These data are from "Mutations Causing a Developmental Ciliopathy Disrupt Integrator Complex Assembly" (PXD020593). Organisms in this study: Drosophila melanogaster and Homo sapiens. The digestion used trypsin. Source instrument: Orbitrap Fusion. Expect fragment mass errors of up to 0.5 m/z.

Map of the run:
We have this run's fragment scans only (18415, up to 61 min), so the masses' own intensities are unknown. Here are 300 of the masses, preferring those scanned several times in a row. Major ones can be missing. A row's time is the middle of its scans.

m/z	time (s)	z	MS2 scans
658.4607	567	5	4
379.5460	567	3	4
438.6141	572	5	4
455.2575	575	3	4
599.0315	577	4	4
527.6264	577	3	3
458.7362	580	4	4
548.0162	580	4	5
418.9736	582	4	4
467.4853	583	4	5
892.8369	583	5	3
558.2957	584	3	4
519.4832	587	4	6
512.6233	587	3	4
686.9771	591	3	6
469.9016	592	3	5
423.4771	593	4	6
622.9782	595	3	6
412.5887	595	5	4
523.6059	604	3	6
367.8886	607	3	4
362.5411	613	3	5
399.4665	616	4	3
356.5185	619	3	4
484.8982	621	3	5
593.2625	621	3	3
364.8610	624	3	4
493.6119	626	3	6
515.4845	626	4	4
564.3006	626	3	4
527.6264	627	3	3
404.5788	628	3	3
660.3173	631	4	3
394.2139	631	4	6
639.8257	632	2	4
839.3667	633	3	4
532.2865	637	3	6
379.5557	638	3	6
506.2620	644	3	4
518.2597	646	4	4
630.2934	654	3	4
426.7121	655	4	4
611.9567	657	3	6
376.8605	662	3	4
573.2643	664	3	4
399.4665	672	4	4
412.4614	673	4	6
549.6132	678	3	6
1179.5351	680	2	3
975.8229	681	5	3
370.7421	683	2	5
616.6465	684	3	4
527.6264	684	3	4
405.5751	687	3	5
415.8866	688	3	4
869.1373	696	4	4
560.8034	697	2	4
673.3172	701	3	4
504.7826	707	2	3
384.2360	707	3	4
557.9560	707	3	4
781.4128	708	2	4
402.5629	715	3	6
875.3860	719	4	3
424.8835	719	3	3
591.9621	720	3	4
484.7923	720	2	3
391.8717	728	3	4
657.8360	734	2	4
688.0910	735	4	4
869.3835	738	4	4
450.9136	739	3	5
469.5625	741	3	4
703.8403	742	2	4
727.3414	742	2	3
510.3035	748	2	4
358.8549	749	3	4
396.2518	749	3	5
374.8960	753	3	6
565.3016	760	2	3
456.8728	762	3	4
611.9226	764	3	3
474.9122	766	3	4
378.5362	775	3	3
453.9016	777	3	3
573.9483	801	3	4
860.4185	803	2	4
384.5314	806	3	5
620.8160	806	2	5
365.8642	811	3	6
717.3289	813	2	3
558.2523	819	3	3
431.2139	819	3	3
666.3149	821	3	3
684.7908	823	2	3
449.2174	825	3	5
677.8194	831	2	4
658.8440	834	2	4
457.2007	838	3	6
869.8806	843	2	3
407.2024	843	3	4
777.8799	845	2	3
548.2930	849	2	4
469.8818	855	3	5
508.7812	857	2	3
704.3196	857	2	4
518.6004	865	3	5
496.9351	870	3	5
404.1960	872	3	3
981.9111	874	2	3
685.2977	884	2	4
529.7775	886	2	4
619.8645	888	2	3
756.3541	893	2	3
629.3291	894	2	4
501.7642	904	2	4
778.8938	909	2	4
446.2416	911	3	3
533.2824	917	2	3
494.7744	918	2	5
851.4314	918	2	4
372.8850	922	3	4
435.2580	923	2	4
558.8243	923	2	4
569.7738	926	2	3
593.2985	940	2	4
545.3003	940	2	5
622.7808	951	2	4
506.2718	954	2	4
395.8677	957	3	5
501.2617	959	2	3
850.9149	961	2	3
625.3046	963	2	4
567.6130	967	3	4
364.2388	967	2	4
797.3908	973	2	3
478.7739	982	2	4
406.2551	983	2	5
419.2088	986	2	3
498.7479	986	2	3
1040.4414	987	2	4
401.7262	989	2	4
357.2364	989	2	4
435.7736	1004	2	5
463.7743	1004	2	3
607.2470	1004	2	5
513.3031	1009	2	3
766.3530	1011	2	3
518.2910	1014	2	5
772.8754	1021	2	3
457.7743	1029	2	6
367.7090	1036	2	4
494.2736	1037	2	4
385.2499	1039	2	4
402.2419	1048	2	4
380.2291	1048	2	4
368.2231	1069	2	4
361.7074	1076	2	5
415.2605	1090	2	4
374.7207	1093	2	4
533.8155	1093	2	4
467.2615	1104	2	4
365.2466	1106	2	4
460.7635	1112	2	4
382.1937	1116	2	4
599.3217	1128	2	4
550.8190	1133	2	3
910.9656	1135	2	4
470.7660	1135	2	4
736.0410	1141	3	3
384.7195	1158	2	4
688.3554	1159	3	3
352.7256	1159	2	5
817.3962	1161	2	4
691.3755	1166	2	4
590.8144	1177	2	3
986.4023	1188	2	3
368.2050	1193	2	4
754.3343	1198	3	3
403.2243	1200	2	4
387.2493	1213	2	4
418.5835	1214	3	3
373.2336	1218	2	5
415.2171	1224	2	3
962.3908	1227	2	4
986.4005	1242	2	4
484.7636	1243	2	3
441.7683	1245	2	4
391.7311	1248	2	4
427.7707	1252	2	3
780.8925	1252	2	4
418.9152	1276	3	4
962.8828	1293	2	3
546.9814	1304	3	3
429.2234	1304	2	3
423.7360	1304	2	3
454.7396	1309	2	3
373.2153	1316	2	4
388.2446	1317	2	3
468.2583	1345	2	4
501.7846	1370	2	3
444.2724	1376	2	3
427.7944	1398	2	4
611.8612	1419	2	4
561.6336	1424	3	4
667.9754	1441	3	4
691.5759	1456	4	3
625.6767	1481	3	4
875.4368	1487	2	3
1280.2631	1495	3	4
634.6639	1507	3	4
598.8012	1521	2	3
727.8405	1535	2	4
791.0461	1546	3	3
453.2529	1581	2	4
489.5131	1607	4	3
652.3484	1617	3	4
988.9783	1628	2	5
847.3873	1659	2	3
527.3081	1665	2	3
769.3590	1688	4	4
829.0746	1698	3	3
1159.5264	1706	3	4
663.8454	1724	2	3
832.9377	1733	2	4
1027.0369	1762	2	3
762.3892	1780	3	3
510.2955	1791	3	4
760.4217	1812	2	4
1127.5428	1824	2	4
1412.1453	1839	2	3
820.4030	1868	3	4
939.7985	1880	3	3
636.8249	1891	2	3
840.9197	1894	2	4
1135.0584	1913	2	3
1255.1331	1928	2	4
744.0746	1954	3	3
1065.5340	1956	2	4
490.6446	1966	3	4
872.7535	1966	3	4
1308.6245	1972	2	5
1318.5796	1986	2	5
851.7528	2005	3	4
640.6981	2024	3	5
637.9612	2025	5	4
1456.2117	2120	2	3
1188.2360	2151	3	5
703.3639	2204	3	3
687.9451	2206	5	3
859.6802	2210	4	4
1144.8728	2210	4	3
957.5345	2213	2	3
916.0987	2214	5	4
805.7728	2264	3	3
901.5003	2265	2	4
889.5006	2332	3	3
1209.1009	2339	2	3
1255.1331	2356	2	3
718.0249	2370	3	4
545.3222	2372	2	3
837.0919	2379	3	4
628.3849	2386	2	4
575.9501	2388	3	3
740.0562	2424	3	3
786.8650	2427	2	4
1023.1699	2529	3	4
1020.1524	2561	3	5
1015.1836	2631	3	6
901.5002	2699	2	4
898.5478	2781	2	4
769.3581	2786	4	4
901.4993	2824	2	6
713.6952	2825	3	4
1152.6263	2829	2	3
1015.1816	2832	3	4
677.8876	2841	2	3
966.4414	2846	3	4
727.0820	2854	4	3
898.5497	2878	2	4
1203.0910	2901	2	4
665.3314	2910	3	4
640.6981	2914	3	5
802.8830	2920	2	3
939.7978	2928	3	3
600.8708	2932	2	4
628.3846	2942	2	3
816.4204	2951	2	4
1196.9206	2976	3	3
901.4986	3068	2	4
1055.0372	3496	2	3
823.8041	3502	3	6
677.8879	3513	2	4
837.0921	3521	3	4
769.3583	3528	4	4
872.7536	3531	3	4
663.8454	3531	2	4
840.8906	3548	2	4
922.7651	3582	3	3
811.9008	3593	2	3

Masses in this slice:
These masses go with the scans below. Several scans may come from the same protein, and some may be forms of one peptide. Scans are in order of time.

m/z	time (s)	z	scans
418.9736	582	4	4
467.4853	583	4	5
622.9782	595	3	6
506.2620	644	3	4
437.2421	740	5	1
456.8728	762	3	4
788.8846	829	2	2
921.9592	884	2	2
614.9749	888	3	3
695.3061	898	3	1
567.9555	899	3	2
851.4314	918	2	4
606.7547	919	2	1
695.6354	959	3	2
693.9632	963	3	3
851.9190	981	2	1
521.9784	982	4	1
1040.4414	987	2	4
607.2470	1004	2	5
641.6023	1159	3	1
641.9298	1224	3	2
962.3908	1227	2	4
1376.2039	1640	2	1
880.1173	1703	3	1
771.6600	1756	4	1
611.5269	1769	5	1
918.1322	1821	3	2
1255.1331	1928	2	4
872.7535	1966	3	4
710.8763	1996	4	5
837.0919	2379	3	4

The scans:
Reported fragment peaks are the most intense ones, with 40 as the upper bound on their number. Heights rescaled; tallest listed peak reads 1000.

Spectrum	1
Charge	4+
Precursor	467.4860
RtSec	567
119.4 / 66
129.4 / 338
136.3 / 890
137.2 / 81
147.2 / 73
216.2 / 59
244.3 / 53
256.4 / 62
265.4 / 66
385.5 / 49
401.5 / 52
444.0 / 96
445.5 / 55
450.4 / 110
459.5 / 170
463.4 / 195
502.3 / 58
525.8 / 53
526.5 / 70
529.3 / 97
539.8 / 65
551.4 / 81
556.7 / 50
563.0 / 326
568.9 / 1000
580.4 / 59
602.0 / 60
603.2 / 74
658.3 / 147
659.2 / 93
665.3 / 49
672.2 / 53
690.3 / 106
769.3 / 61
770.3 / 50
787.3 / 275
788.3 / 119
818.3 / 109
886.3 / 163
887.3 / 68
Marked peaks: {"imm. Y": 136.3, "y1": 147.2, "y4^2": 265.4, "y7^2": 444.0, "y4": 529.3, "y9^2": 551.4, "y14^3": 568.9, "y10^2": 602.0, "y5": 658.3, "b5": 665.3, "y6-18": 769.3, "y6": 787.3, "y6 isotope": 788.3, "y7": 886.3, "y7 isotope": 887.3}
Hits:
1. YSREETSKVEEERPK (confidence 0.99)
Source protein: Eukaryotic initiation factor 4B (eIF4B, Q7PLL3)

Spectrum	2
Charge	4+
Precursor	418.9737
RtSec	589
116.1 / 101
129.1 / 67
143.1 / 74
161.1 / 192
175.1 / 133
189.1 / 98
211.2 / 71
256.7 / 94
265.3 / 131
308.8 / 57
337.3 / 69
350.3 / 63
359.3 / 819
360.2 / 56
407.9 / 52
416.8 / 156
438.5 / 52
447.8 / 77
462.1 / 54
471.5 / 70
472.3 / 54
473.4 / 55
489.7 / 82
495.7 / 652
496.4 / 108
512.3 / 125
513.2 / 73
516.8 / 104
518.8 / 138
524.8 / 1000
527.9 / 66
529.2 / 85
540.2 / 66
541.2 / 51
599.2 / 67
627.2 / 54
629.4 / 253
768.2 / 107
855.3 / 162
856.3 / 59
Marked peaks: {"a2": 161.1, "y1": 175.1, "b2": 189.1, "y4^2": 265.3, "y5^2": 308.8, "y6^2": 359.3, "y7-18^2": 407.9, "y7^2": 416.8, "y8^2": 473.4, "y13^3": 495.7, "y4-17": 512.3, "y9^2": 516.8, "y14^3": 524.8, "y4 or b10^2": 529.2, "y5-17": 599.2, "y11^2": 629.4}
Hits:
1. TSARPQSIDTSPTRR (confidence 0.99)
Source protein: Eukaryotic initiation factor 4B (eIF4B, Q7PLL3)

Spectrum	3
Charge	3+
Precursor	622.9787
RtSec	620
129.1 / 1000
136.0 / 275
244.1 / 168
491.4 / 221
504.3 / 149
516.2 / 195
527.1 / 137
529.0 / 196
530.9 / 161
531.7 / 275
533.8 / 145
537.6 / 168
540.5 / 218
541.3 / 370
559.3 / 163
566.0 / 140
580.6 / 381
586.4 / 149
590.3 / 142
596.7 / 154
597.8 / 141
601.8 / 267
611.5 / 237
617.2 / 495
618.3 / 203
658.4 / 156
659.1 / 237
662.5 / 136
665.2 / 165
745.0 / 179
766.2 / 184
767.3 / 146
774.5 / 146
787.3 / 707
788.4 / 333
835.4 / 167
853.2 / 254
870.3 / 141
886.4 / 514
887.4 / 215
Same neutral mass as scan 1, in a different charge state. The peaks in common include that scan's b5, y6, y7 and y10^2.
Marked peaks: {"y1-18": 129.1, "imm. Y": 136.0, "y2": 244.1, "b8^2": 491.4, "b9-18^2": 531.7, "b9^2": 541.3, "y10^2": 601.8, "p-18^3": 617.2, "b5": 665.2, "b6": 766.2, "y6": 787.3, "y6 isotope": 788.4, "b7": 853.2, "y7": 886.4, "y7 isotope": 887.4}
Hits:
1. YSREETSKVEEERPK (confidence 0.99)
Source protein: Eukaryotic initiation factor 4B (eIF4B, Q7PLL3)

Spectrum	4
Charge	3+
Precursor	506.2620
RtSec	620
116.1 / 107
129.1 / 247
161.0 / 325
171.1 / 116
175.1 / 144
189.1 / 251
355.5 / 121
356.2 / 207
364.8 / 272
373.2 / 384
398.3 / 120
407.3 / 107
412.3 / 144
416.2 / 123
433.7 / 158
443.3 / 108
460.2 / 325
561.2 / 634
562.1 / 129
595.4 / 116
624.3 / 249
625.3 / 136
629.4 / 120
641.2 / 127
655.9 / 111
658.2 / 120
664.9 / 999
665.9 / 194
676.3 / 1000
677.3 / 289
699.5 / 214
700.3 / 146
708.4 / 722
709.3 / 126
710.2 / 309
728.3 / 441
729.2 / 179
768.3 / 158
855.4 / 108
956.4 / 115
Marked peaks: {"a2": 161.0, "b2-18": 171.1, "y1": 175.1, "b2": 189.1, "b7^2": 364.8, "y3": 373.2, "b4-18": 398.3, "b8-18^2": 412.3, "b4": 416.2, "y4": 460.2, "y5": 561.2, "y5 isotope": 562.1, "b6-17": 624.3, "b6-17 isotope": 625.3, "y11^2": 629.4, "b6": 641.2, "y12-18^2": 655.9, "y6-18": 658.2, "y12^2": 664.9, "y6": 676.3, "y6 isotope": 677.3, "y13-18^2": 699.5, "y13^2": 708.4, "b7": 728.3, "b7 isotope": 729.2, "b9": 956.4}
Hits:
1. TSARPQSIDTSPTR (confidence 0.99)
Source protein: Eukaryotic initiation factor 4B (eIF4B, Q7PLL3)

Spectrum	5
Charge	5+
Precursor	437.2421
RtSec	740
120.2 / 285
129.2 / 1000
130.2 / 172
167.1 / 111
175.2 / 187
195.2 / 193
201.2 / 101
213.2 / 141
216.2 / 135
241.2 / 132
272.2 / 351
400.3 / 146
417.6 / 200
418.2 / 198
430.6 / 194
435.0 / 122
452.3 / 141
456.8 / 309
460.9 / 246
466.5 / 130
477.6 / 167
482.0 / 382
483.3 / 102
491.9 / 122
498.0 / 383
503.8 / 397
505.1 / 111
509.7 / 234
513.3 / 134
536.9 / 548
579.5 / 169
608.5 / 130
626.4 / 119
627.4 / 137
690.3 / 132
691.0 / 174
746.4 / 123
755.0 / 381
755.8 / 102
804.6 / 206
Marked peaks: {"y1": 175.2, "y2": 272.2, "y3": 400.3, "y7^2": 435.0, "y11^3": 460.9, "b12^3": 482.0, "y8^2": 483.3, "y12^3": 503.8, "y4": 513.3, "y13^3": 536.9, "y14^3": 579.5, "y15^3": 608.5, "y10^2": 626.4, "y5": 627.4, "y12^2": 755.0, "y13^2": 804.6}
Hits:
1. EETSKVEEERPKLNLKPR (confidence 0.99)
Source protein: Eukaryotic initiation factor 4B (eIF4B, Q7PLL3)

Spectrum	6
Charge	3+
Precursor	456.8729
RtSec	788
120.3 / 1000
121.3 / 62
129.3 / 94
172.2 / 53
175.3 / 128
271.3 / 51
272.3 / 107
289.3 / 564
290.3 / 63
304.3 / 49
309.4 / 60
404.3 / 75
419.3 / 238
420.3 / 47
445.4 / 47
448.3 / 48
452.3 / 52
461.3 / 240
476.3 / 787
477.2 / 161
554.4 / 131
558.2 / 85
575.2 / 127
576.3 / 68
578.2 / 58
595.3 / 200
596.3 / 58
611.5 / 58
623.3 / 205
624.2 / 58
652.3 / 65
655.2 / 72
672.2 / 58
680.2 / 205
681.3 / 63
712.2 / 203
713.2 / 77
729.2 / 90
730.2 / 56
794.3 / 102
Marked peaks: {"imm. F": 120.3, "a1": 129.3, "y1": 175.3, "y2-17": 272.3, "y2": 289.3, "b2": 304.3, "y3": 404.3, "b3": 419.3, "b3 isotope": 420.3, "a4": 448.3, "y4": 461.3, "b4": 476.3, "b4 isotope": 477.2, "y5-17": 558.2, "y5": 575.2, "a5": 595.3, "b5": 623.3, "b5 isotope": 624.2, "b6": 680.2, "b6 isotope": 681.3, "b7": 794.3}
Hits:
1. RFDGFGNNGDNR (confidence 0.99)
Source protein: Eukaryotic initiation factor 4B (eIF4B, Q7PLL3)

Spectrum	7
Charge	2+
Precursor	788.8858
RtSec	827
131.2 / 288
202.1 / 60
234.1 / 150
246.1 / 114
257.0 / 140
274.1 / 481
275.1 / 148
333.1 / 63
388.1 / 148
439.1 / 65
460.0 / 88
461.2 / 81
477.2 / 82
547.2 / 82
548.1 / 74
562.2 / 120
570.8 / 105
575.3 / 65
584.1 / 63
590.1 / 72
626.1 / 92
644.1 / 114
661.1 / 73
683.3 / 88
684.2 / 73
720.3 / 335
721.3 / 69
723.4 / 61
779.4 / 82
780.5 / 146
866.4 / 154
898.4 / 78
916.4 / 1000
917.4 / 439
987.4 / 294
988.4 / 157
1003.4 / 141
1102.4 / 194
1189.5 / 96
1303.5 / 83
Marked peaks: {"y2": 234.1, "a2": 246.1, "b2": 274.1, "y3": 333.1, "b3": 388.1, "y4": 461.2, "y5": 562.2, "b5": 590.1, "b6-17": 644.1, "b6": 661.1, "y7": 720.3, "y7 isotope": 721.3, "y14-18^2": 723.4, "y9-18": 898.4, "y9": 916.4, "y9 isotope": 917.4, "y10": 987.4, "y10 isotope": 988.4, "y11": 1102.4, "y12": 1189.5, "y13": 1303.5}
Hits:
1. LC(+57.02)NSDAPVGTTQVSK (confidence 0.99)
Source protein: Eukaryotic initiation factor 4B (eIF4B, Q7PLL3)

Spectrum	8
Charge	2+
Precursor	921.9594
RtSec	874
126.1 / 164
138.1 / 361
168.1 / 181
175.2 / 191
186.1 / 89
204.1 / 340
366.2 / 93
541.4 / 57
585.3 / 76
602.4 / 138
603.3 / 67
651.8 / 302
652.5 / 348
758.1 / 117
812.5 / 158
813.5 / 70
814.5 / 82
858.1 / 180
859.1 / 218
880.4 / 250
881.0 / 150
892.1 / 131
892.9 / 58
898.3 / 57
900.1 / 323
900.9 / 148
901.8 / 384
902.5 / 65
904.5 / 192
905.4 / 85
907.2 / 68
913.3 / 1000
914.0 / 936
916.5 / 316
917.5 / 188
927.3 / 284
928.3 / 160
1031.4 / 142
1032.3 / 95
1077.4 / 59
Marked peaks: {"y1": 175.2, "b5": 541.4, "y5-17": 585.3, "y5": 602.4, "y5 isotope": 603.3, "y11^2": 651.8, "y13^2": 758.1, "b7": 812.5, "b7 isotope": 813.5, "y14^2": 814.5, "y15^2": 858.1, "y8-18": 898.3, "p-18^2": 913.3, "y8": 916.5, "y8 isotope": 917.5, "b8": 927.3, "b8 isotope": 928.3, "y9": 1031.4, "y9 isotope": 1032.3}
Hits:
1. KSLPDRDDVNTPGSWR (confidence 0.99)
Source protein: Eukaryotic initiation factor 4B (eIF4B, Q7PLL3)

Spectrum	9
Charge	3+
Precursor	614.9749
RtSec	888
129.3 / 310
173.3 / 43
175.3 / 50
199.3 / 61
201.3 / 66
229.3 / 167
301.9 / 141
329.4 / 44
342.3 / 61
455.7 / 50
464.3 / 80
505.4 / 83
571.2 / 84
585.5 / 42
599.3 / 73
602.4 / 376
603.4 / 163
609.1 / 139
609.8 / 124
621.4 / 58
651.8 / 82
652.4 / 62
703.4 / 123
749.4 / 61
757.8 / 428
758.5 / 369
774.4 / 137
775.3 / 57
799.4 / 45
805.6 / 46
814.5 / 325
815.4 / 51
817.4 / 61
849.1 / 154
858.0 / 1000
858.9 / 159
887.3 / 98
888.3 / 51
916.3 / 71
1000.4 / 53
The same neutral mass as scan 8, at another charge and at about the same time. Recurring here: that scan's y1, y5, y8, y11^2, y13^2, y14^2 and y15^2.
Marked peaks: {"y1": 175.3, "y5^2": 301.9, "b3": 329.4, "b8^2": 464.3, "y4": 505.4, "b10^2": 571.2, "y5": 602.4, "y5 isotope": 603.4, "p-18^3": 609.1, "b11^2": 621.4, "y11^2": 651.8, "y6": 703.4, "y13^2": 757.8, "y7-18": 799.4, "y14-18^2": 805.6, "y14^2": 814.5, "y7": 817.4, "y15-18^2": 849.1, "y15^2": 858.0, "y8": 916.3}
Hits:
1. KSLPDRDDVNTPGSWR (confidence 0.99)
Source protein: Eukaryotic initiation factor 4B (eIF4B, Q7PLL3)

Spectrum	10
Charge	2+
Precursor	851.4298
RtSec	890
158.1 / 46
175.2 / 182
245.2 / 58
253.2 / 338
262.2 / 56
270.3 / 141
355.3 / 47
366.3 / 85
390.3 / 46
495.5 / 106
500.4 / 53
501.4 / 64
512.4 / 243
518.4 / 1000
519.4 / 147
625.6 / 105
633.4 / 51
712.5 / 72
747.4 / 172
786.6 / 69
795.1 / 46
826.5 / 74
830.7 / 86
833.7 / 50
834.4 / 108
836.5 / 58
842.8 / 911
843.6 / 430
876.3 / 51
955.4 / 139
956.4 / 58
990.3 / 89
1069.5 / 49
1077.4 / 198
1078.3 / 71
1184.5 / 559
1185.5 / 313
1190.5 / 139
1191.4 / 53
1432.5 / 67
Marked peaks: {"y1-17": 158.1, "y1": 175.2, "y2-17": 245.2, "b2-17": 253.2, "y2": 262.2, "b2": 270.3, "a3": 355.3, "b3-17": 366.3, "y3": 390.3, "b4-17": 495.5, "y4-18": 500.4, "y4-17": 501.4, "b4": 512.4, "y4": 518.4, "y4 isotope": 519.4, "b5": 625.6, "y5": 633.4, "b6": 712.5, "y6": 747.4, "y13^2": 795.1, "b7": 826.5, "p-18^2": 842.8, "y7": 876.3, "b8": 955.4, "b8 isotope": 956.4, "y8": 990.3, "b9": 1069.5, "y9": 1077.4, "y9 isotope": 1078.3, "b10": 1184.5, "b10 isotope": 1185.5, "y10": 1190.5, "y10 isotope": 1191.4, "y12": 1432.5}
Hits:
1. IRIELSNENDQQSR (confidence 0.99)
Source protein: Eukaryotic initiation factor 4B (eIF4B, Q7PLL3)

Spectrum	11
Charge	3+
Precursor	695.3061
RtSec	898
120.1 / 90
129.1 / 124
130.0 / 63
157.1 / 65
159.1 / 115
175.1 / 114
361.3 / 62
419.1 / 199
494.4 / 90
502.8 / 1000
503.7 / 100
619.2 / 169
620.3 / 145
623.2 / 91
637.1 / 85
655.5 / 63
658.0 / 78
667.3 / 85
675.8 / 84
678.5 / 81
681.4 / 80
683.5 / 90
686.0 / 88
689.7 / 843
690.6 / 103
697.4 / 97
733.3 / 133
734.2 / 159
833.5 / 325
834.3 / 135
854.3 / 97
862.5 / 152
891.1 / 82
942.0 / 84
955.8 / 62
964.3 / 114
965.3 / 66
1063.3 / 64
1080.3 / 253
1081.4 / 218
Against scan 6, the neutral mass is about 715.30 Da heavier. Shared peaks include that scan's b3, b5 and y1.
Marked peaks: {"imm. F": 120.1, "a1": 129.1, "y1-18": 157.1, "imm. W": 159.1, "y1": 175.1, "y2": 361.3, "b3": 419.1, "y8^2": 502.8, "y5": 619.2, "b5": 623.2, "b12^2": 675.8, "p-18^3": 689.7, "b13^2": 733.3, "y6": 734.2, "y15^2": 833.5, "b16^2": 862.5, "y16^2": 891.1, "y17^2": 964.3, "b10-17": 1063.3, "b10": 1080.3, "b10 isotope": 1081.4}
Hits:
1. RFDGFGNNGDNRDSGNWR (confidence 0.99)
Source protein: Eukaryotic initiation factor 4B (eIF4B, Q7PLL3)

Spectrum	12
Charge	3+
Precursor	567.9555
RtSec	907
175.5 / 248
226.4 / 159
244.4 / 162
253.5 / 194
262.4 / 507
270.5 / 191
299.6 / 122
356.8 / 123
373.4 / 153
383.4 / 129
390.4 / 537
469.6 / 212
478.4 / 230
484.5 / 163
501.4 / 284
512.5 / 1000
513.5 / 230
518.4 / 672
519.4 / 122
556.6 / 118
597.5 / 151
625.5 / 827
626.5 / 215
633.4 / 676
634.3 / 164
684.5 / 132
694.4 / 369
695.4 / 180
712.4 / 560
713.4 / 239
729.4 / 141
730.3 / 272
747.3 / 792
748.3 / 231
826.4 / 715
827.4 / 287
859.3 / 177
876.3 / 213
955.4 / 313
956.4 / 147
The same neutral mass as scan 10, in a different charge state and at about the same time. Recurring here: scan 10's b7, b8, y2, y3, y4, y5, y6 and y7.
Marked peaks: {"y2": 262.4, "b6^2": 356.8, "b3": 383.4, "y3": 390.4, "b8-18^2": 469.6, "b8^2": 478.4, "a4": 484.5, "y4-17": 501.4, "b4": 512.5, "b4 isotope": 513.5, "y4": 518.4, "y4 isotope": 519.4, "a5": 597.5, "b5": 625.5, "b5 isotope": 626.5, "y5": 633.4, "y5 isotope": 634.3, "a6": 684.5, "b6-18": 694.4, "b6-18 isotope": 695.4, "b6": 712.4, "b6 isotope": 713.4, "y6-18": 729.4, "y6-17": 730.3, "y6": 747.3, "y6 isotope": 748.3, "b7": 826.4, "b7 isotope": 827.4, "y7": 876.3, "b8": 955.4, "b8 isotope": 956.4}
Hits:
1. IRIELSNENDQQSR (confidence 0.99)
Source protein: Eukaryotic initiation factor 4B (eIF4B, Q7PLL3)

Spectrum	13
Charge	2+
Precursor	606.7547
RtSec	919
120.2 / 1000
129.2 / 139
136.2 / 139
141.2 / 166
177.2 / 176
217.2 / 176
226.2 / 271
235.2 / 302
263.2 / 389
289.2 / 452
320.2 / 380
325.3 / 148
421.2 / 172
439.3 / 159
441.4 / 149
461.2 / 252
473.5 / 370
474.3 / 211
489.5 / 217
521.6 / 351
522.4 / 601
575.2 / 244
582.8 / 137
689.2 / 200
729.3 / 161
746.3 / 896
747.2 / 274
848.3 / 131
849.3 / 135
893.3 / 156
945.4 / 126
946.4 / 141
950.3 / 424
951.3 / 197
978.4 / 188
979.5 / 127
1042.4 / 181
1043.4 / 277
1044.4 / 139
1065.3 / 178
Relative to scan 6, this peptide measures about 156.10 Da lighter. The peaks in common include scan 6's y2, y4 and y5. Moved by the same mass: scan 6's b3 to 263.2 (b2 here), b4 to 320.2 (b3 here).
Marked peaks: {"a2": 235.2, "b2": 263.2, "y2": 289.2, "b3": 320.2, "a4": 439.3, "y4": 461.2, "y5": 575.2, "y6": 689.2, "y7-17": 729.3, "y7": 746.3, "y7 isotope": 747.2, "y8": 893.3, "y9": 950.3, "y9 isotope": 951.3, "y10": 1065.3}
Hits:
1. FDGFGNNGDNR (confidence 0.99)
Source protein: Eukaryotic initiation factor 4B (eIF4B, Q7PLL3)

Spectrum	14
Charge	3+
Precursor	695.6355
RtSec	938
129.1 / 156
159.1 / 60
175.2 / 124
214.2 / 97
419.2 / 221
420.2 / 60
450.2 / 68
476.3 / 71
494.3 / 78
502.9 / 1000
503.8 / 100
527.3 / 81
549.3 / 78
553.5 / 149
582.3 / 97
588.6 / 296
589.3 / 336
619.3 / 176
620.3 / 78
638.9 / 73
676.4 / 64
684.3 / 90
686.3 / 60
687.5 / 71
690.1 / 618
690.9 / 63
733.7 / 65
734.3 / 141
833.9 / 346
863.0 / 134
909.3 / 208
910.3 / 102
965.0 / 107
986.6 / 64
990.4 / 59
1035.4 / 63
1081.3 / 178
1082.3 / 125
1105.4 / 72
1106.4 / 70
Against scan 11, the neutral mass is about 0.99 Da heavier. Shared peaks include that scan's b3, b13^2, y1, y5, y6, y8^2 and y15^2.
Marked peaks: {"a1": 129.1, "imm. W": 159.1, "y1": 175.2, "b3": 419.2, "b3 isotope": 420.2, "b4": 476.3, "y8^2": 502.9, "y10^2 or y16-18^3": 588.6, "y5": 619.3, "y5 isotope": 620.3, "b12^2": 676.4, "b13^2": 733.7, "y6": 734.3, "y15^2": 833.9, "b16^2": 863.0, "b8": 909.3, "b8 isotope": 910.3, "y17^2": 965.0, "b10": 1081.3, "b10 isotope": 1082.3}
Hits:
1. RFDGFGNN(+0.98)GDNRDSGNWR (confidence 0.90)
Source protein: Eukaryotic initiation factor 4B (eIF4B, Q7PLL3)

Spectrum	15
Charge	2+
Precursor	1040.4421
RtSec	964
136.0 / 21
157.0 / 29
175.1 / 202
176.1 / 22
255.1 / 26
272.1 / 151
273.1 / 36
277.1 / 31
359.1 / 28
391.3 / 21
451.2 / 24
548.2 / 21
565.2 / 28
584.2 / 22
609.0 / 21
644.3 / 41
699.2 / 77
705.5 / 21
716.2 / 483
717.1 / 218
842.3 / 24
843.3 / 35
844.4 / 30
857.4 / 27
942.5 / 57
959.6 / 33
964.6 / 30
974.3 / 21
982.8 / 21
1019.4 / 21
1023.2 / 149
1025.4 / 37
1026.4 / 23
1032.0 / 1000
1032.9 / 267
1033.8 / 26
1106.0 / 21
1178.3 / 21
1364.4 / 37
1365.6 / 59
Marked peaks: {"imm. Y": 136.0, "y1-18": 157.0, "y1": 175.1, "b2-17": 255.1, "b2": 272.1, "b3": 359.1, "y3": 451.2, "y4-17": 548.2, "y4": 565.2, "b5-17": 584.2, "b6-17": 699.2, "b6": 716.2, "b6 isotope": 717.1, "b8-18": 842.3, "b8-17": 843.3, "b9": 974.3, "b11": 1178.3, "y12": 1364.4}
Hits:
1. RDSQNN(+0.98)GSNFGYSSNFER (confidence 0.98)
Source protein: Eukaryotic initiation factor 4B (eIF4B, Q7PLL3)

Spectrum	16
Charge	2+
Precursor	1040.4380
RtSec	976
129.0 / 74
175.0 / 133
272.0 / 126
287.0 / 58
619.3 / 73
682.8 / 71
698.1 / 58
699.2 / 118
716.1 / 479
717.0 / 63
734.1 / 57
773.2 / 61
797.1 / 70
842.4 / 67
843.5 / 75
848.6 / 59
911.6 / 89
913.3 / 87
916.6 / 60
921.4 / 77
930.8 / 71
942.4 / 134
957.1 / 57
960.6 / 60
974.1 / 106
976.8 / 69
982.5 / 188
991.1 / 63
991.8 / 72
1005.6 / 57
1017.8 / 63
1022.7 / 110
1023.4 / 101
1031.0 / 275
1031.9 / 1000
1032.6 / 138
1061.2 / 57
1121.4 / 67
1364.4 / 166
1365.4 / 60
Same precursor as scan 15 and at about the same time. Shared peaks include scan 15's b2, b6, b9, y1 and y12.
Marked peaks: {"a1": 129.0, "y1": 175.0, "b2": 272.0, "y2-17": 287.0, "y12^2": 682.8, "b6-18": 698.1, "b6-17": 699.2, "b6": 716.1, "b6 isotope": 717.0, "b7": 773.2, "b9-17": 957.1, "b9": 974.1, "p-18^2": 1031.0, "b10": 1121.4, "y12": 1364.4, "y12 isotope": 1365.4}
Hits:
1. RDSQNN(+0.98)GSNFGYSSNFER (confidence 0.75)
2. another sequence or form (confidence 0.25)
Source protein: Eukaryotic initiation factor 4B (eIF4B, Q7PLL3), if the peptide is right

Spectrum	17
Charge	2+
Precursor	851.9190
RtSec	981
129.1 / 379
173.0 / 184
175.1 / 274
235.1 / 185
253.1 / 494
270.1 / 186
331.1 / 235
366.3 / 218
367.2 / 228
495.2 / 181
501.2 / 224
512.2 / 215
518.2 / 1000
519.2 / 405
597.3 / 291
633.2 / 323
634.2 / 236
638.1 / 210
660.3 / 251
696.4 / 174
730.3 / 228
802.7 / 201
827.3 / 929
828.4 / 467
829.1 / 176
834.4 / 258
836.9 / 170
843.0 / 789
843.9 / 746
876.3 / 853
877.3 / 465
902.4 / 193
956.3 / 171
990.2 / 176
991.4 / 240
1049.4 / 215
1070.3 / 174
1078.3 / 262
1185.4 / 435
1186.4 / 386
Against scan 10, the neutral mass is about 0.98 Da heavier. Shared peaks include scan 10's b2, b4, y1, y4, y5 and y7.
Marked peaks: {"y1": 175.1, "b2-17": 253.1, "b2": 270.1, "b4-17": 495.2, "y4-17": 501.2, "b4": 512.2, "y4": 518.2, "y4 isotope": 519.2, "a5": 597.3, "y5": 633.2, "y6-17": 730.3, "b7": 827.3, "b7 isotope": 828.4, "p-18^2": 843.0, "y7": 876.3, "y7 isotope": 877.3, "b8": 956.3, "y8": 991.4, "b9": 1070.3, "y9": 1078.3, "b10": 1185.4, "b10 isotope": 1186.4}
Hits:
1. IRIELSN(+0.98)ENDQQSR (confidence 0.98)
Source protein: Eukaryotic initiation factor 4B (eIF4B, Q7PLL3)

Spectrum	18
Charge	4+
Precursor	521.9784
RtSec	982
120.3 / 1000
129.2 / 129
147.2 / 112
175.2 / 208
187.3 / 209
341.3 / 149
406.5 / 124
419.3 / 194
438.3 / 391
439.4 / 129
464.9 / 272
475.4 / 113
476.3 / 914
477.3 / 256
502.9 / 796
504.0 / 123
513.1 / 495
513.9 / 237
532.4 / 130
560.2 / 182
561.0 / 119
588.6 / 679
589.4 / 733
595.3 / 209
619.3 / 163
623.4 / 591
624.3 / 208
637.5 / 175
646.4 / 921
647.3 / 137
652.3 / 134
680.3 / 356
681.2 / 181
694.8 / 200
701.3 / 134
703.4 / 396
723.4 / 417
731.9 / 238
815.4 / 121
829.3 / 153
Same neutral mass as scan 14, at another charge. Shared peaks include scan 14's b3, b4, y1, y5 and y8^2.
Marked peaks: {"imm. F": 120.3, "a1": 129.2, "y1": 175.2, "b3": 419.3, "y3": 475.4, "b4": 476.3, "b4 isotope": 477.3, "y8^2": 502.9, "y4 or b10-18^2": 532.4, "y9^2": 560.2, "y10^2": 588.6, "y5": 619.3, "b5": 623.4, "b5 isotope": 624.3, "y11^2": 646.4, "b6": 680.3, "b6 isotope": 681.2, "y12^2": 703.4, "y13^2": 731.9}
Hits:
1. RFDGFGNN(+0.98)GDNRDSGNWR (confidence 0.85)
2. another sequence or form (confidence 0.15)
Source protein: Eukaryotic initiation factor 4B (eIF4B, Q7PLL3)

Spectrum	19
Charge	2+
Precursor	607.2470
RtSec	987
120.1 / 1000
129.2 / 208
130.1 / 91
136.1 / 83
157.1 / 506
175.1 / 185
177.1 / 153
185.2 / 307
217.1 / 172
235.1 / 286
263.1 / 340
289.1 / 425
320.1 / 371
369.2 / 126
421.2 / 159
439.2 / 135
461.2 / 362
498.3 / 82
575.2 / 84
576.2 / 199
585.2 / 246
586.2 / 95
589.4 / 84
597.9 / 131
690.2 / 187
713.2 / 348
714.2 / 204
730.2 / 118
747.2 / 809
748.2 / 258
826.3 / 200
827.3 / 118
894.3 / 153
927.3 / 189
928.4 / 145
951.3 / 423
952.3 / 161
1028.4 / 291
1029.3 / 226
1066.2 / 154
Against scan 13, this peptide measures about 0.98 Da heavier. Shared peaks include that scan's b2, b3, y2 and y4.
Marked peaks: {"y1-18": 157.1, "y1": 175.1, "a2": 235.1, "b2": 263.1, "y2": 289.1, "b3": 320.1, "a4": 439.2, "y4": 461.2, "y5": 576.2, "y6": 690.2, "y7-17": 730.2, "y7": 747.2, "y7 isotope": 748.2, "y8": 894.3, "y9": 951.3, "y9 isotope": 952.3}
Hits:
1. FDGFGNN(+0.98)GDNR (confidence 0.95)
Source protein: Eukaryotic initiation factor 4B (eIF4B, Q7PLL3)

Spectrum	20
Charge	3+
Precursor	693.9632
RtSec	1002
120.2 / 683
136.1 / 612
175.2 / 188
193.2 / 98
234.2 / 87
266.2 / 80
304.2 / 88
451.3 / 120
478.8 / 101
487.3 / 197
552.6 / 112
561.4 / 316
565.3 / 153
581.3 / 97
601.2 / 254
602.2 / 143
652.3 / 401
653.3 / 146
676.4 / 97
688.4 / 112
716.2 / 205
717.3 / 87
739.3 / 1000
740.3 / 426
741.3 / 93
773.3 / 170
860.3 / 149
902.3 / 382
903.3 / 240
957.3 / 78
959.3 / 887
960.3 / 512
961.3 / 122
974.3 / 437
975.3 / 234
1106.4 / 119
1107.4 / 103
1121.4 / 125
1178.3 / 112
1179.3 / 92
The same neutral mass as scan 15, at another charge. Recurring here: scan 15's b6, b9, b11, y1, y3 and y4.
Marked peaks: {"imm. F": 120.2, "imm. Y": 136.1, "y1": 175.2, "y2": 304.2, "y3": 451.3, "b9-18^2": 478.8, "b4": 487.3, "b10-17^2 or b10-18^2": 552.6, "b10^2": 561.4, "y4": 565.3, "b5": 601.2, "y5": 652.3, "y5 isotope": 653.3, "b6": 716.2, "b6 isotope": 717.3, "y6": 739.3, "b7": 773.3, "b8": 860.3, "y7": 902.3, "y7 isotope": 903.3, "b9-17": 957.3, "y8": 959.3, "y8 isotope": 960.3, "b9": 974.3, "b9 isotope": 975.3, "y9": 1106.4, "y9 isotope": 1107.4, "b10": 1121.4, "b11": 1178.3, "b11 isotope": 1179.3}
Hits:
1. RDSQNN(+0.98)GSNFGYSSNFER (confidence 0.85)
2. RDSQN(+0.98)NGSNFGYSSNFER (confidence 0.10)
Localization is not certain.
Source protein: Eukaryotic initiation factor 4B (eIF4B, Q7PLL3)

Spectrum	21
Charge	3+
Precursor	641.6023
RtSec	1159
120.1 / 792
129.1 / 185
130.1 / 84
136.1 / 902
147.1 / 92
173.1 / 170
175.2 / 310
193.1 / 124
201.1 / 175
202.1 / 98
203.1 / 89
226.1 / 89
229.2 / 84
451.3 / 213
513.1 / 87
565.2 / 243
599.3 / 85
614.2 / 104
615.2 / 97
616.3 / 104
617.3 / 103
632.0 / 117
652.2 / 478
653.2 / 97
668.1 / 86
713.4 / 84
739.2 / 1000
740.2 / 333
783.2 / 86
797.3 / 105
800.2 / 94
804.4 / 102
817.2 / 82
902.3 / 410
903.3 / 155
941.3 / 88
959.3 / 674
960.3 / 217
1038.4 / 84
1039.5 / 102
Compared with scan 20, this peptide measures about 157.08 Da lighter. Shared peaks include that scan's y1, y3, y4, y5, y6, y7 and y8. Shifted by that mass: that scan's b7 to 616.3 (b6 here), b9 to 817.2 (b8 here).
Marked peaks: {"imm. F": 120.1, "imm. Y": 136.1, "y1": 175.2, "y3^2": 226.1, "y3": 451.3, "y4": 565.2, "b6": 616.3, "y5": 652.2, "y5 isotope": 653.2, "y6": 739.2, "y6 isotope": 740.2, "y14^2": 797.3, "b8": 817.2, "y7": 902.3, "y7 isotope": 903.3, "y8": 959.3, "y8 isotope": 960.3}
Hits:
1. DSQNNGSNFGYSSNFER (confidence 0.99)
Source protein: Eukaryotic initiation factor 4B (eIF4B, Q7PLL3)

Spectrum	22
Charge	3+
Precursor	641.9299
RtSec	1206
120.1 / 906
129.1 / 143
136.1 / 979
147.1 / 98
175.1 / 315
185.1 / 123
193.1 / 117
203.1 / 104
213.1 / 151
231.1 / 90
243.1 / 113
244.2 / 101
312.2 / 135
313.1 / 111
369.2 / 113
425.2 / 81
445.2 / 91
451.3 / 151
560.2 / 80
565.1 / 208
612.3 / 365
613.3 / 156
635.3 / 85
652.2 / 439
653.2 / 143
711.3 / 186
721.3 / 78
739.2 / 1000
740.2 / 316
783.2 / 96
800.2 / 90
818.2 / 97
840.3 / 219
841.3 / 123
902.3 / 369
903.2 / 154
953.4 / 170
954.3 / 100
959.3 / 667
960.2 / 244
Relative to scan 21, the neutral mass is about 0.98 Da heavier. The peaks in common include scan 21's y1, y3, y4, y5, y6, y7 and y8.
Marked peaks: {"imm. F": 120.1, "imm. Y": 136.1, "y1": 175.1, "b4": 445.2, "y3": 451.3, "b5": 560.2, "y4": 565.1, "y5": 652.2, "y5 isotope": 653.2, "y6-18": 721.3, "y6": 739.2, "b8-18": 800.2, "b8": 818.2, "y7": 902.3, "y7 isotope": 903.2, "y8": 959.3, "y8 isotope": 960.2}
Hits:
1. DSQNN(+0.98)GSNFGYSSNFER (confidence 0.90)
2. DSQNNGSN(+0.98)FGYSSNFER (confidence 0.05)
Localization is not certain.
Source protein: Eukaryotic initiation factor 4B (eIF4B, Q7PLL3)

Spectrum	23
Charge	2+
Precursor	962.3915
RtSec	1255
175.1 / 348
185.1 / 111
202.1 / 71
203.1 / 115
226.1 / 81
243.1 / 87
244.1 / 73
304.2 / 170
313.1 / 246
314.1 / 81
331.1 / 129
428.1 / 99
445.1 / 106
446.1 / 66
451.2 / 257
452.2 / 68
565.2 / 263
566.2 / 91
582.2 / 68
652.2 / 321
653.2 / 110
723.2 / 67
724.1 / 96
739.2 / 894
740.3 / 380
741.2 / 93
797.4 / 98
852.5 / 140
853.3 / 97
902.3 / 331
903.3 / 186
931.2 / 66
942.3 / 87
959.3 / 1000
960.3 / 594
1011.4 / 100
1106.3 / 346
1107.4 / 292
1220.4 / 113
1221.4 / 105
The same neutral mass as scan 22, in a different charge state. The peaks in common include that scan's b4, y1, y3, y4, y5, y6, y7 and y8.
Marked peaks: {"y1": 175.1, "b2-18": 185.1, "b2": 203.1, "y2": 304.2, "b3-18": 313.1, "b3": 331.1, "b4-17": 428.1, "b4": 445.1, "y3": 451.2, "y3 isotope": 452.2, "y4": 565.2, "y4 isotope": 566.2, "y5": 652.2, "y5 isotope": 653.2, "y6": 739.2, "y6 isotope": 740.3, "y14^2": 797.4, "y15-18^2": 852.5, "y7": 902.3, "y7 isotope": 903.3, "y8-17": 942.3, "y8": 959.3, "y8 isotope": 960.3, "y9": 1106.3, "y9 isotope": 1107.4, "y10": 1220.4, "y10 isotope": 1221.4}
Hits:
1. DSQNN(+0.98)GSNFGYSSNFER (confidence 0.60)
2. DSQNNGSNFGYSSN(+0.98)FER (confidence 0.10)
3. DSQN(+0.98)NGSNFGYSSNFER (confidence 0.10)
4. DSQNNGSN(+0.98)FGYSSNFER (confidence 0.05)
Localization is not certain.
Source protein: Eukaryotic initiation factor 4B (eIF4B, Q7PLL3)

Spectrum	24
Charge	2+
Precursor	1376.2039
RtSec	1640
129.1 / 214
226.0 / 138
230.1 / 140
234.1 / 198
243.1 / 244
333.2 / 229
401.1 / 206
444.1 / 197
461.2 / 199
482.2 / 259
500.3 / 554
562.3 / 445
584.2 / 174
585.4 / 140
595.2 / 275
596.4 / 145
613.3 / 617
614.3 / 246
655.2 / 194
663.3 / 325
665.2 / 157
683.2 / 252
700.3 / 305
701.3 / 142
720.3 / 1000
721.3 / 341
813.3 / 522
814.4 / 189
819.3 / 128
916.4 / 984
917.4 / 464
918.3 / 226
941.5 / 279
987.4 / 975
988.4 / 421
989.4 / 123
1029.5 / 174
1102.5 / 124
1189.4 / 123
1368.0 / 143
Against scan 7, the neutral mass is about 1174.64 Da heavier. Recurring here: scan 7's y2, y3, y4, y5, y7, y9, y10 and y11.
Marked peaks: {"y1-18": 129.1, "b2-17": 226.0, "y2": 234.1, "b2": 243.1, "y3": 333.2, "b4": 401.1, "y4-17": 444.1, "y4": 461.2, "b5-18": 482.2, "b5": 500.3, "y5": 562.3, "b6-18": 595.2, "b6": 613.3, "b6 isotope": 614.3, "y6": 663.3, "b7-17": 683.2, "b7": 700.3, "b7 isotope": 701.3, "y7": 720.3, "y7 isotope": 721.3, "b8": 813.3, "b8 isotope": 814.4, "y8": 819.3, "y9": 916.4, "y9 isotope": 917.4, "b9": 941.5, "y10": 987.4, "y10 isotope": 988.4, "y11": 1102.5}
Hits:
1. NKGTVISLQSFLC(+57.02)NSDAPVGTTQVSK (confidence 0.99)
Source protein: Eukaryotic initiation factor 4B (eIF4B, Q7PLL3)

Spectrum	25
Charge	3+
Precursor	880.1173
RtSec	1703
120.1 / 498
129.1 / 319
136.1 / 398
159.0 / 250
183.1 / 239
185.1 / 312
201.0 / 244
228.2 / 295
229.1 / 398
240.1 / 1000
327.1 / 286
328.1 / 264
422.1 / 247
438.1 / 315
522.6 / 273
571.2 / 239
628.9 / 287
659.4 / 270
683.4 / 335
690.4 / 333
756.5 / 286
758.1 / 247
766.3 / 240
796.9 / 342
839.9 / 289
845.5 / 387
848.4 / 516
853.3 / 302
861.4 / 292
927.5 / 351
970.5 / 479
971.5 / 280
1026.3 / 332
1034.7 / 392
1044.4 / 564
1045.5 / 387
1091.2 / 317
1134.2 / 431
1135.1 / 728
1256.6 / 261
Marked peaks: {"imm. F": 120.1, "y1-18": 129.1, "b2": 159.0, "b3-18": 240.1, "b6": 571.2, "y13^2": 659.4, "y6": 690.4, "y15^2": 796.9, "y8": 848.4, "y16^2": 853.3, "y24^3": 861.4, "y17^2": 927.5, "y18^2": 970.5, "y19^2": 1034.7, "y10": 1044.4, "y10 isotope": 1045.5, "y20^2": 1091.2, "y21^2": 1135.1}
Hits:
1. GTVISLQSFLC(+57.02)N(+0.98)SDAPVGTTQVSKK (confidence 0.98)
Source protein: Eukaryotic initiation factor 4B (eIF4B, Q7PLL3)

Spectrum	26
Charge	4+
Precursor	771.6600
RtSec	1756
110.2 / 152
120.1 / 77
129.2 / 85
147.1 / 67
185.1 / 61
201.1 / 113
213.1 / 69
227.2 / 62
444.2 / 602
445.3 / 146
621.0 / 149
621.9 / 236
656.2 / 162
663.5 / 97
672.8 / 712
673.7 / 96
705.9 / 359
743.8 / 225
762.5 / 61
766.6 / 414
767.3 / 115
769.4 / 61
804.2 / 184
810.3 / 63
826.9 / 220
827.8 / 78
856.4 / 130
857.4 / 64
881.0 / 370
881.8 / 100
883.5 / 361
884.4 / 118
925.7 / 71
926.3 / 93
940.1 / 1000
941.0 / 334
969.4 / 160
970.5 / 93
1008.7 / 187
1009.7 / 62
Marked peaks: {"imm. H": 110.2, "imm. F": 120.1, "y1": 147.1, "b2-17": 227.2, "y4": 444.2, "y4 isotope": 445.3, "y6": 656.2, "b17^3": 672.8, "b18^3": 705.9, "b7": 767.3, "y7": 769.4, "b21^3": 810.3, "b14^2": 826.9, "y8": 856.4, "y8 isotope": 857.4, "b23^3": 881.0, "b15^2": 883.5, "b16^2": 940.1, "y9": 969.4, "y9 isotope": 970.5, "b17^2": 1008.7}
Hits:
1. SRGFGYVELENREDLIHVLSLPDPSIK (confidence 0.90)
Source protein: Eukaryotic initiation factor 4B (eIF4B, Q7PLL3)

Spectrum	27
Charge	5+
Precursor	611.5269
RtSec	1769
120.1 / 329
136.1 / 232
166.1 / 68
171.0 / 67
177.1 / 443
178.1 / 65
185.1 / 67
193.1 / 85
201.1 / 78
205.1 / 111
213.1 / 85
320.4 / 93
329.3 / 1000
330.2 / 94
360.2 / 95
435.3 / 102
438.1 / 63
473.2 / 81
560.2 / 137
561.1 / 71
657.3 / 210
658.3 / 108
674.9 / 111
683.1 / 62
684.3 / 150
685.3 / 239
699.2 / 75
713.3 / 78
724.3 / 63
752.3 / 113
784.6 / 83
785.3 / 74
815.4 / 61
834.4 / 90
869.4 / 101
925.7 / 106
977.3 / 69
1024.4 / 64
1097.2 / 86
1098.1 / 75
Marked peaks: {"imm. F": 120.1, "imm. Y": 136.1, "a2": 177.1, "b2": 205.1, "b4^2": 213.1, "y6^2": 329.3, "y3": 360.2, "y8^2": 435.3, "y4": 473.2, "y5": 560.2, "y6": 657.3, "y6 isotope": 658.3, "y8": 869.4}
Hits:
1. GFGYVELENREDLIHVLSLPDPSIKGR (confidence 0.60)
2. another sequence or form (confidence 0.40)
Source protein: Eukaryotic initiation factor 4B (eIF4B, Q7PLL3), if the peptide is right

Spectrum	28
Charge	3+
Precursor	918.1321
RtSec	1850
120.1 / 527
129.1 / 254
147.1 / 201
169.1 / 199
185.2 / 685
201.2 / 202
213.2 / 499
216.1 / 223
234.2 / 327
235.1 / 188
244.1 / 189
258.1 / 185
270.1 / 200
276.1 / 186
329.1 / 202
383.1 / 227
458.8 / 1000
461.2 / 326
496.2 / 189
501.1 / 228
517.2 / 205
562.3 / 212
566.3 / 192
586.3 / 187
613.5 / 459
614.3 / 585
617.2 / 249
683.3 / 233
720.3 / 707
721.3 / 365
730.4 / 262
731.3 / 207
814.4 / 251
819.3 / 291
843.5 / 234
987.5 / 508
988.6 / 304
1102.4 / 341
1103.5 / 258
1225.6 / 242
Against scan 24, the neutral mass is about 0.98 Da heavier. The peaks in common include scan 24's y2, y4, y5, y7, y8, y10 and y11.
Marked peaks: {"imm. F": 120.1, "y1-18": 129.1, "y1": 147.1, "a2 or y2-18": 216.1, "y2": 234.2, "b2": 244.1, "y9^2": 458.8, "y4": 461.2, "b5": 501.1, "y5": 562.3, "a6 or y12-18^2": 586.3, "b6": 614.3, "b7-18": 683.3, "y7": 720.3, "y7 isotope": 721.3, "b8": 814.4, "y8": 819.3, "y10": 987.5, "y10 isotope": 988.6, "y11": 1102.4, "y11 isotope": 1103.5}
Hits:
1. N(+0.98)KGTVISLQSFLC(+57.02)NSDAPVGTTQVSK (confidence 0.95)
Source protein: Eukaryotic initiation factor 4B (eIF4B, Q7PLL3)

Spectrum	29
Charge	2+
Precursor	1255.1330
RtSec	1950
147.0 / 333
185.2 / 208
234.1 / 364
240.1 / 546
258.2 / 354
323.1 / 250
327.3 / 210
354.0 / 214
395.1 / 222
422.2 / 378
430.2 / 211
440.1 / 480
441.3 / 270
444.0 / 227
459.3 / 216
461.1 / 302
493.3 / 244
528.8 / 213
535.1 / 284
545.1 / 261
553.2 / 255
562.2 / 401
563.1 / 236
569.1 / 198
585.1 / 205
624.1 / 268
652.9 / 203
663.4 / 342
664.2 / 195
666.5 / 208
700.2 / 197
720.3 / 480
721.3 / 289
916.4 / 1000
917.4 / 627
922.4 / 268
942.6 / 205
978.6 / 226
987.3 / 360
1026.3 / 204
Relative to scan 24, the neutral mass is about 242.14 Da lighter. Recurring here: that scan's y2, y4, y5, y6, y7, y9 and y10. Shifted by that mass: that scan's b5 to 258.2 (b3 here).
Marked peaks: {"y1": 147.0, "y2": 234.1, "b3-18": 240.1, "b3": 258.2, "a5": 430.2, "b5-18": 440.1, "y4": 461.1, "y5-17": 545.1, "b6-18": 553.2, "y5": 562.2, "y6": 663.4, "y6 isotope": 664.2, "y7": 720.3, "y7 isotope": 721.3, "y9": 916.4, "y9 isotope": 917.4, "y10": 987.3}
Hits:
1. GTVISLQSFLC(+57.02)NSDAPVGTTQVSK (confidence 0.90)
Source protein: Eukaryotic initiation factor 4B (eIF4B, Q7PLL3)

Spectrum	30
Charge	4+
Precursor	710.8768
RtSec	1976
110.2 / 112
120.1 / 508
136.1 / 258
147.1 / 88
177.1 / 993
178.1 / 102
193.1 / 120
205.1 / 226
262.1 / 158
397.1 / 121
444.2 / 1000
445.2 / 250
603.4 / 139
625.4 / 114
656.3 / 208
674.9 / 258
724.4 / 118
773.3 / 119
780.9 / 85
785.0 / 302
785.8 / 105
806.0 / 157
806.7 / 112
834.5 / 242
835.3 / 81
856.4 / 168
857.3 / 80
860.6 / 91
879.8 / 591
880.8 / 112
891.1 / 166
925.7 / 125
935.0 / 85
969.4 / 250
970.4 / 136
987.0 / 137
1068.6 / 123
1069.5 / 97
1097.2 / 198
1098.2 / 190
Relative to scan 26, the neutral mass is about 243.13 Da lighter. Recurring here: scan 26's y1, y4, y6, y8 and y9.
Marked peaks: {"imm. F": 120.1, "imm. Y": 136.1, "y1": 147.1, "a2": 177.1, "b2": 205.1, "b3": 262.1, "a4": 397.1, "y4": 444.2, "y4 isotope": 445.2, "y11^2": 603.4, "y6": 656.3, "y20^3": 773.3, "y8": 856.4, "y8 isotope": 857.3, "y22^3": 860.6, "y23^3": 879.8, "y9": 969.4, "y9 isotope": 970.4, "y10": 1068.6, "y10 isotope": 1069.5}
Hits:
1. GFGYVELENREDLIHVLSLPDPSIK (confidence 0.99)
Source protein: Eukaryotic initiation factor 4B (eIF4B, Q7PLL3)

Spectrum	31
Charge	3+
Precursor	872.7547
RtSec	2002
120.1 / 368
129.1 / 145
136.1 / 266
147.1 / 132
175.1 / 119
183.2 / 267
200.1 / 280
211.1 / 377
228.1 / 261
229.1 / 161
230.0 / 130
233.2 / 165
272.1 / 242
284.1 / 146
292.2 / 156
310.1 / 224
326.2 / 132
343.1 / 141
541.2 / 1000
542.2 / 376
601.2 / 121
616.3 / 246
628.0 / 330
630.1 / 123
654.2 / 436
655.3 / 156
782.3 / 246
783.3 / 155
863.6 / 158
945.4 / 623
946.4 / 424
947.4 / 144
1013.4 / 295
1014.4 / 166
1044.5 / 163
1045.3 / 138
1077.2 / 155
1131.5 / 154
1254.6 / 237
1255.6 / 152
Marked peaks: {"imm. Y": 136.1, "y1": 175.1, "a2": 200.1, "b2-17": 211.1, "b2": 228.1, "y2": 272.1, "y3-17 or b3-17": 326.2, "b3 or y3": 343.1, "y5": 541.2, "y5 isotope": 542.2, "b13-18^2": 616.3, "y11^2": 628.0, "b6": 630.1, "y6": 654.2, "y6 isotope": 655.3, "y7": 782.3, "y7 isotope": 783.3, "y8": 945.4, "y8 isotope": 946.4, "y9": 1044.5, "y9 isotope": 1045.3, "y11": 1254.6, "y11 isotope": 1255.6}
Hits:
1. NLDGDDSDDGSGTLPLVYQLPTAPR (confidence 0.99)
Source protein: Eukaryotic initiation factor 4B (eIF4B, Q7PLL3)

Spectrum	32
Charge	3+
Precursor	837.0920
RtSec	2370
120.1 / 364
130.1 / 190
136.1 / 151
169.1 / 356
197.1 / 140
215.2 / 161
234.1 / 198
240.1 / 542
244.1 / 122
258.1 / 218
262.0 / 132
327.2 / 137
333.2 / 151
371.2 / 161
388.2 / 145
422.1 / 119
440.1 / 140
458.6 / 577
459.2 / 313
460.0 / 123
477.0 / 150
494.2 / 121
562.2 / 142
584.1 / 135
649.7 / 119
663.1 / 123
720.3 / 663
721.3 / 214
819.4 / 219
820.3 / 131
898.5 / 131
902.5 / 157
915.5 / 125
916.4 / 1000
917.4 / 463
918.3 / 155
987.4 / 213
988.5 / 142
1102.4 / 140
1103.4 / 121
Same neutral mass as scan 29, in a different charge state, but 7 min later. Recurring here: that scan's b3, y2, y5, y7, y9 and y10.
Marked peaks: {"imm. F": 120.1, "y1-17": 130.1, "y2": 234.1, "b3-18": 240.1, "b3": 258.1, "y3": 333.2, "b4": 371.2, "b5-18": 440.1, "y9^2": 458.6, "y10^2": 494.2, "y5": 562.2, "y7": 720.3, "y7 isotope": 721.3, "y8": 819.4, "y8 isotope": 820.3, "y9-18": 898.5, "y9": 916.4, "y9 isotope": 917.4, "y10": 987.4, "y10 isotope": 988.5, "y11": 1102.4, "y11 isotope": 1103.4}
Hits:
1. GTVISLQSFLC(+57.02)NSDAPVGTTQVSK (confidence 0.99)
Source protein: Eukaryotic initiation factor 4B (eIF4B, Q7PLL3)

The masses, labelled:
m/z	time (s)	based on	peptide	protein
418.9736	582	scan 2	TSARPQSIDTSPTRR	eIF4B
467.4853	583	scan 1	YSREETSKVEEERPK	eIF4B
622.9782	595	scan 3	YSREETSKVEEERPK	eIF4B
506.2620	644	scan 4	TSARPQSIDTSPTR	eIF4B
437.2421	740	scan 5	EETSKVEEERPKLNLKPR	eIF4B
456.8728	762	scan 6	RFDGFGNNGDNR	eIF4B
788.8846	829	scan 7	LC(+57.02)NSDAPVGTTQVSK	eIF4B
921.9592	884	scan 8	KSLPDRDDVNTPGSWR	eIF4B
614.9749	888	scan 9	KSLPDRDDVNTPGSWR	eIF4B
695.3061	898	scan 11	RFDGFGNNGDNRDSGNWR	eIF4B
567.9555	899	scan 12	IRIELSNENDQQSR	eIF4B
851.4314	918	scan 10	IRIELSNENDQQSR	eIF4B
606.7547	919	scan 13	FDGFGNNGDNR	eIF4B
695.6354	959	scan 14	RFDGFGNN(+0.98)GDNRDSGNWR	eIF4B
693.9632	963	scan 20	RDSQNN(+0.98)GSNFGYSSNFER (site uncertain)	eIF4B
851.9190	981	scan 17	IRIELSN(+0.98)ENDQQSR	eIF4B
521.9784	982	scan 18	RFDGFGNN(+0.98)GDNRDSGNWR	eIF4B
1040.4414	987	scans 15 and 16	RDSQNN(+0.98)GSNFGYSSNFER	eIF4B
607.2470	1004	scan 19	FDGFGNN(+0.98)GDNR	eIF4B
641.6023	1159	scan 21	DSQNNGSNFGYSSNFER	eIF4B
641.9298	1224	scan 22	DSQNN(+0.98)GSNFGYSSNFER (site uncertain)	eIF4B
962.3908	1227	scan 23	DSQNN(+0.98)GSNFGYSSNFER (site uncertain)	eIF4B
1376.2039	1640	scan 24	NKGTVISLQSFLC(+57.02)NSDAPVGTTQVSK	eIF4B
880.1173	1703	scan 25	GTVISLQSFLC(+57.02)N(+0.98)SDAPVGTTQVSKK	eIF4B
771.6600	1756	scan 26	SRGFGYVELENREDLIHVLSLPDPSIK	eIF4B
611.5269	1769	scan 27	GFGYVELENREDLIHVLSLPDPSIKGR (uncertain)	eIF4B, if the peptide is right
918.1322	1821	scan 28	N(+0.98)KGTVISLQSFLC(+57.02)NSDAPVGTTQVSK	eIF4B
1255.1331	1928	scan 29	GTVISLQSFLC(+57.02)NSDAPVGTTQVSK	eIF4B
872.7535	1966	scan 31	NLDGDDSDDGSGTLPLVYQLPTAPR	eIF4B
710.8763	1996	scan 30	GFGYVELENREDLIHVLSLPDPSIK	eIF4B
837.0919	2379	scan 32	GTVISLQSFLC(+57.02)NSDAPVGTTQVSK	eIF4B

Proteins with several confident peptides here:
- Scans 1, 2, 3, 4, 5, 6, 7, 8, 9, 10, 11, 12, 13, 14, 15, 17, 18, 19, 20, 21, 22, 23, 24, 25, 26, 28, 29, 30, 31 and 32: 18 peptides of Eukaryotic initiation factor 4B (eIF4B, Q7PLL3). These scans cover residues 11-37, 40-64, 120-146, 150-163, 169-204, 211-241 and 261-281 of its 459 residues. Scans 16 and 27 may belong here too.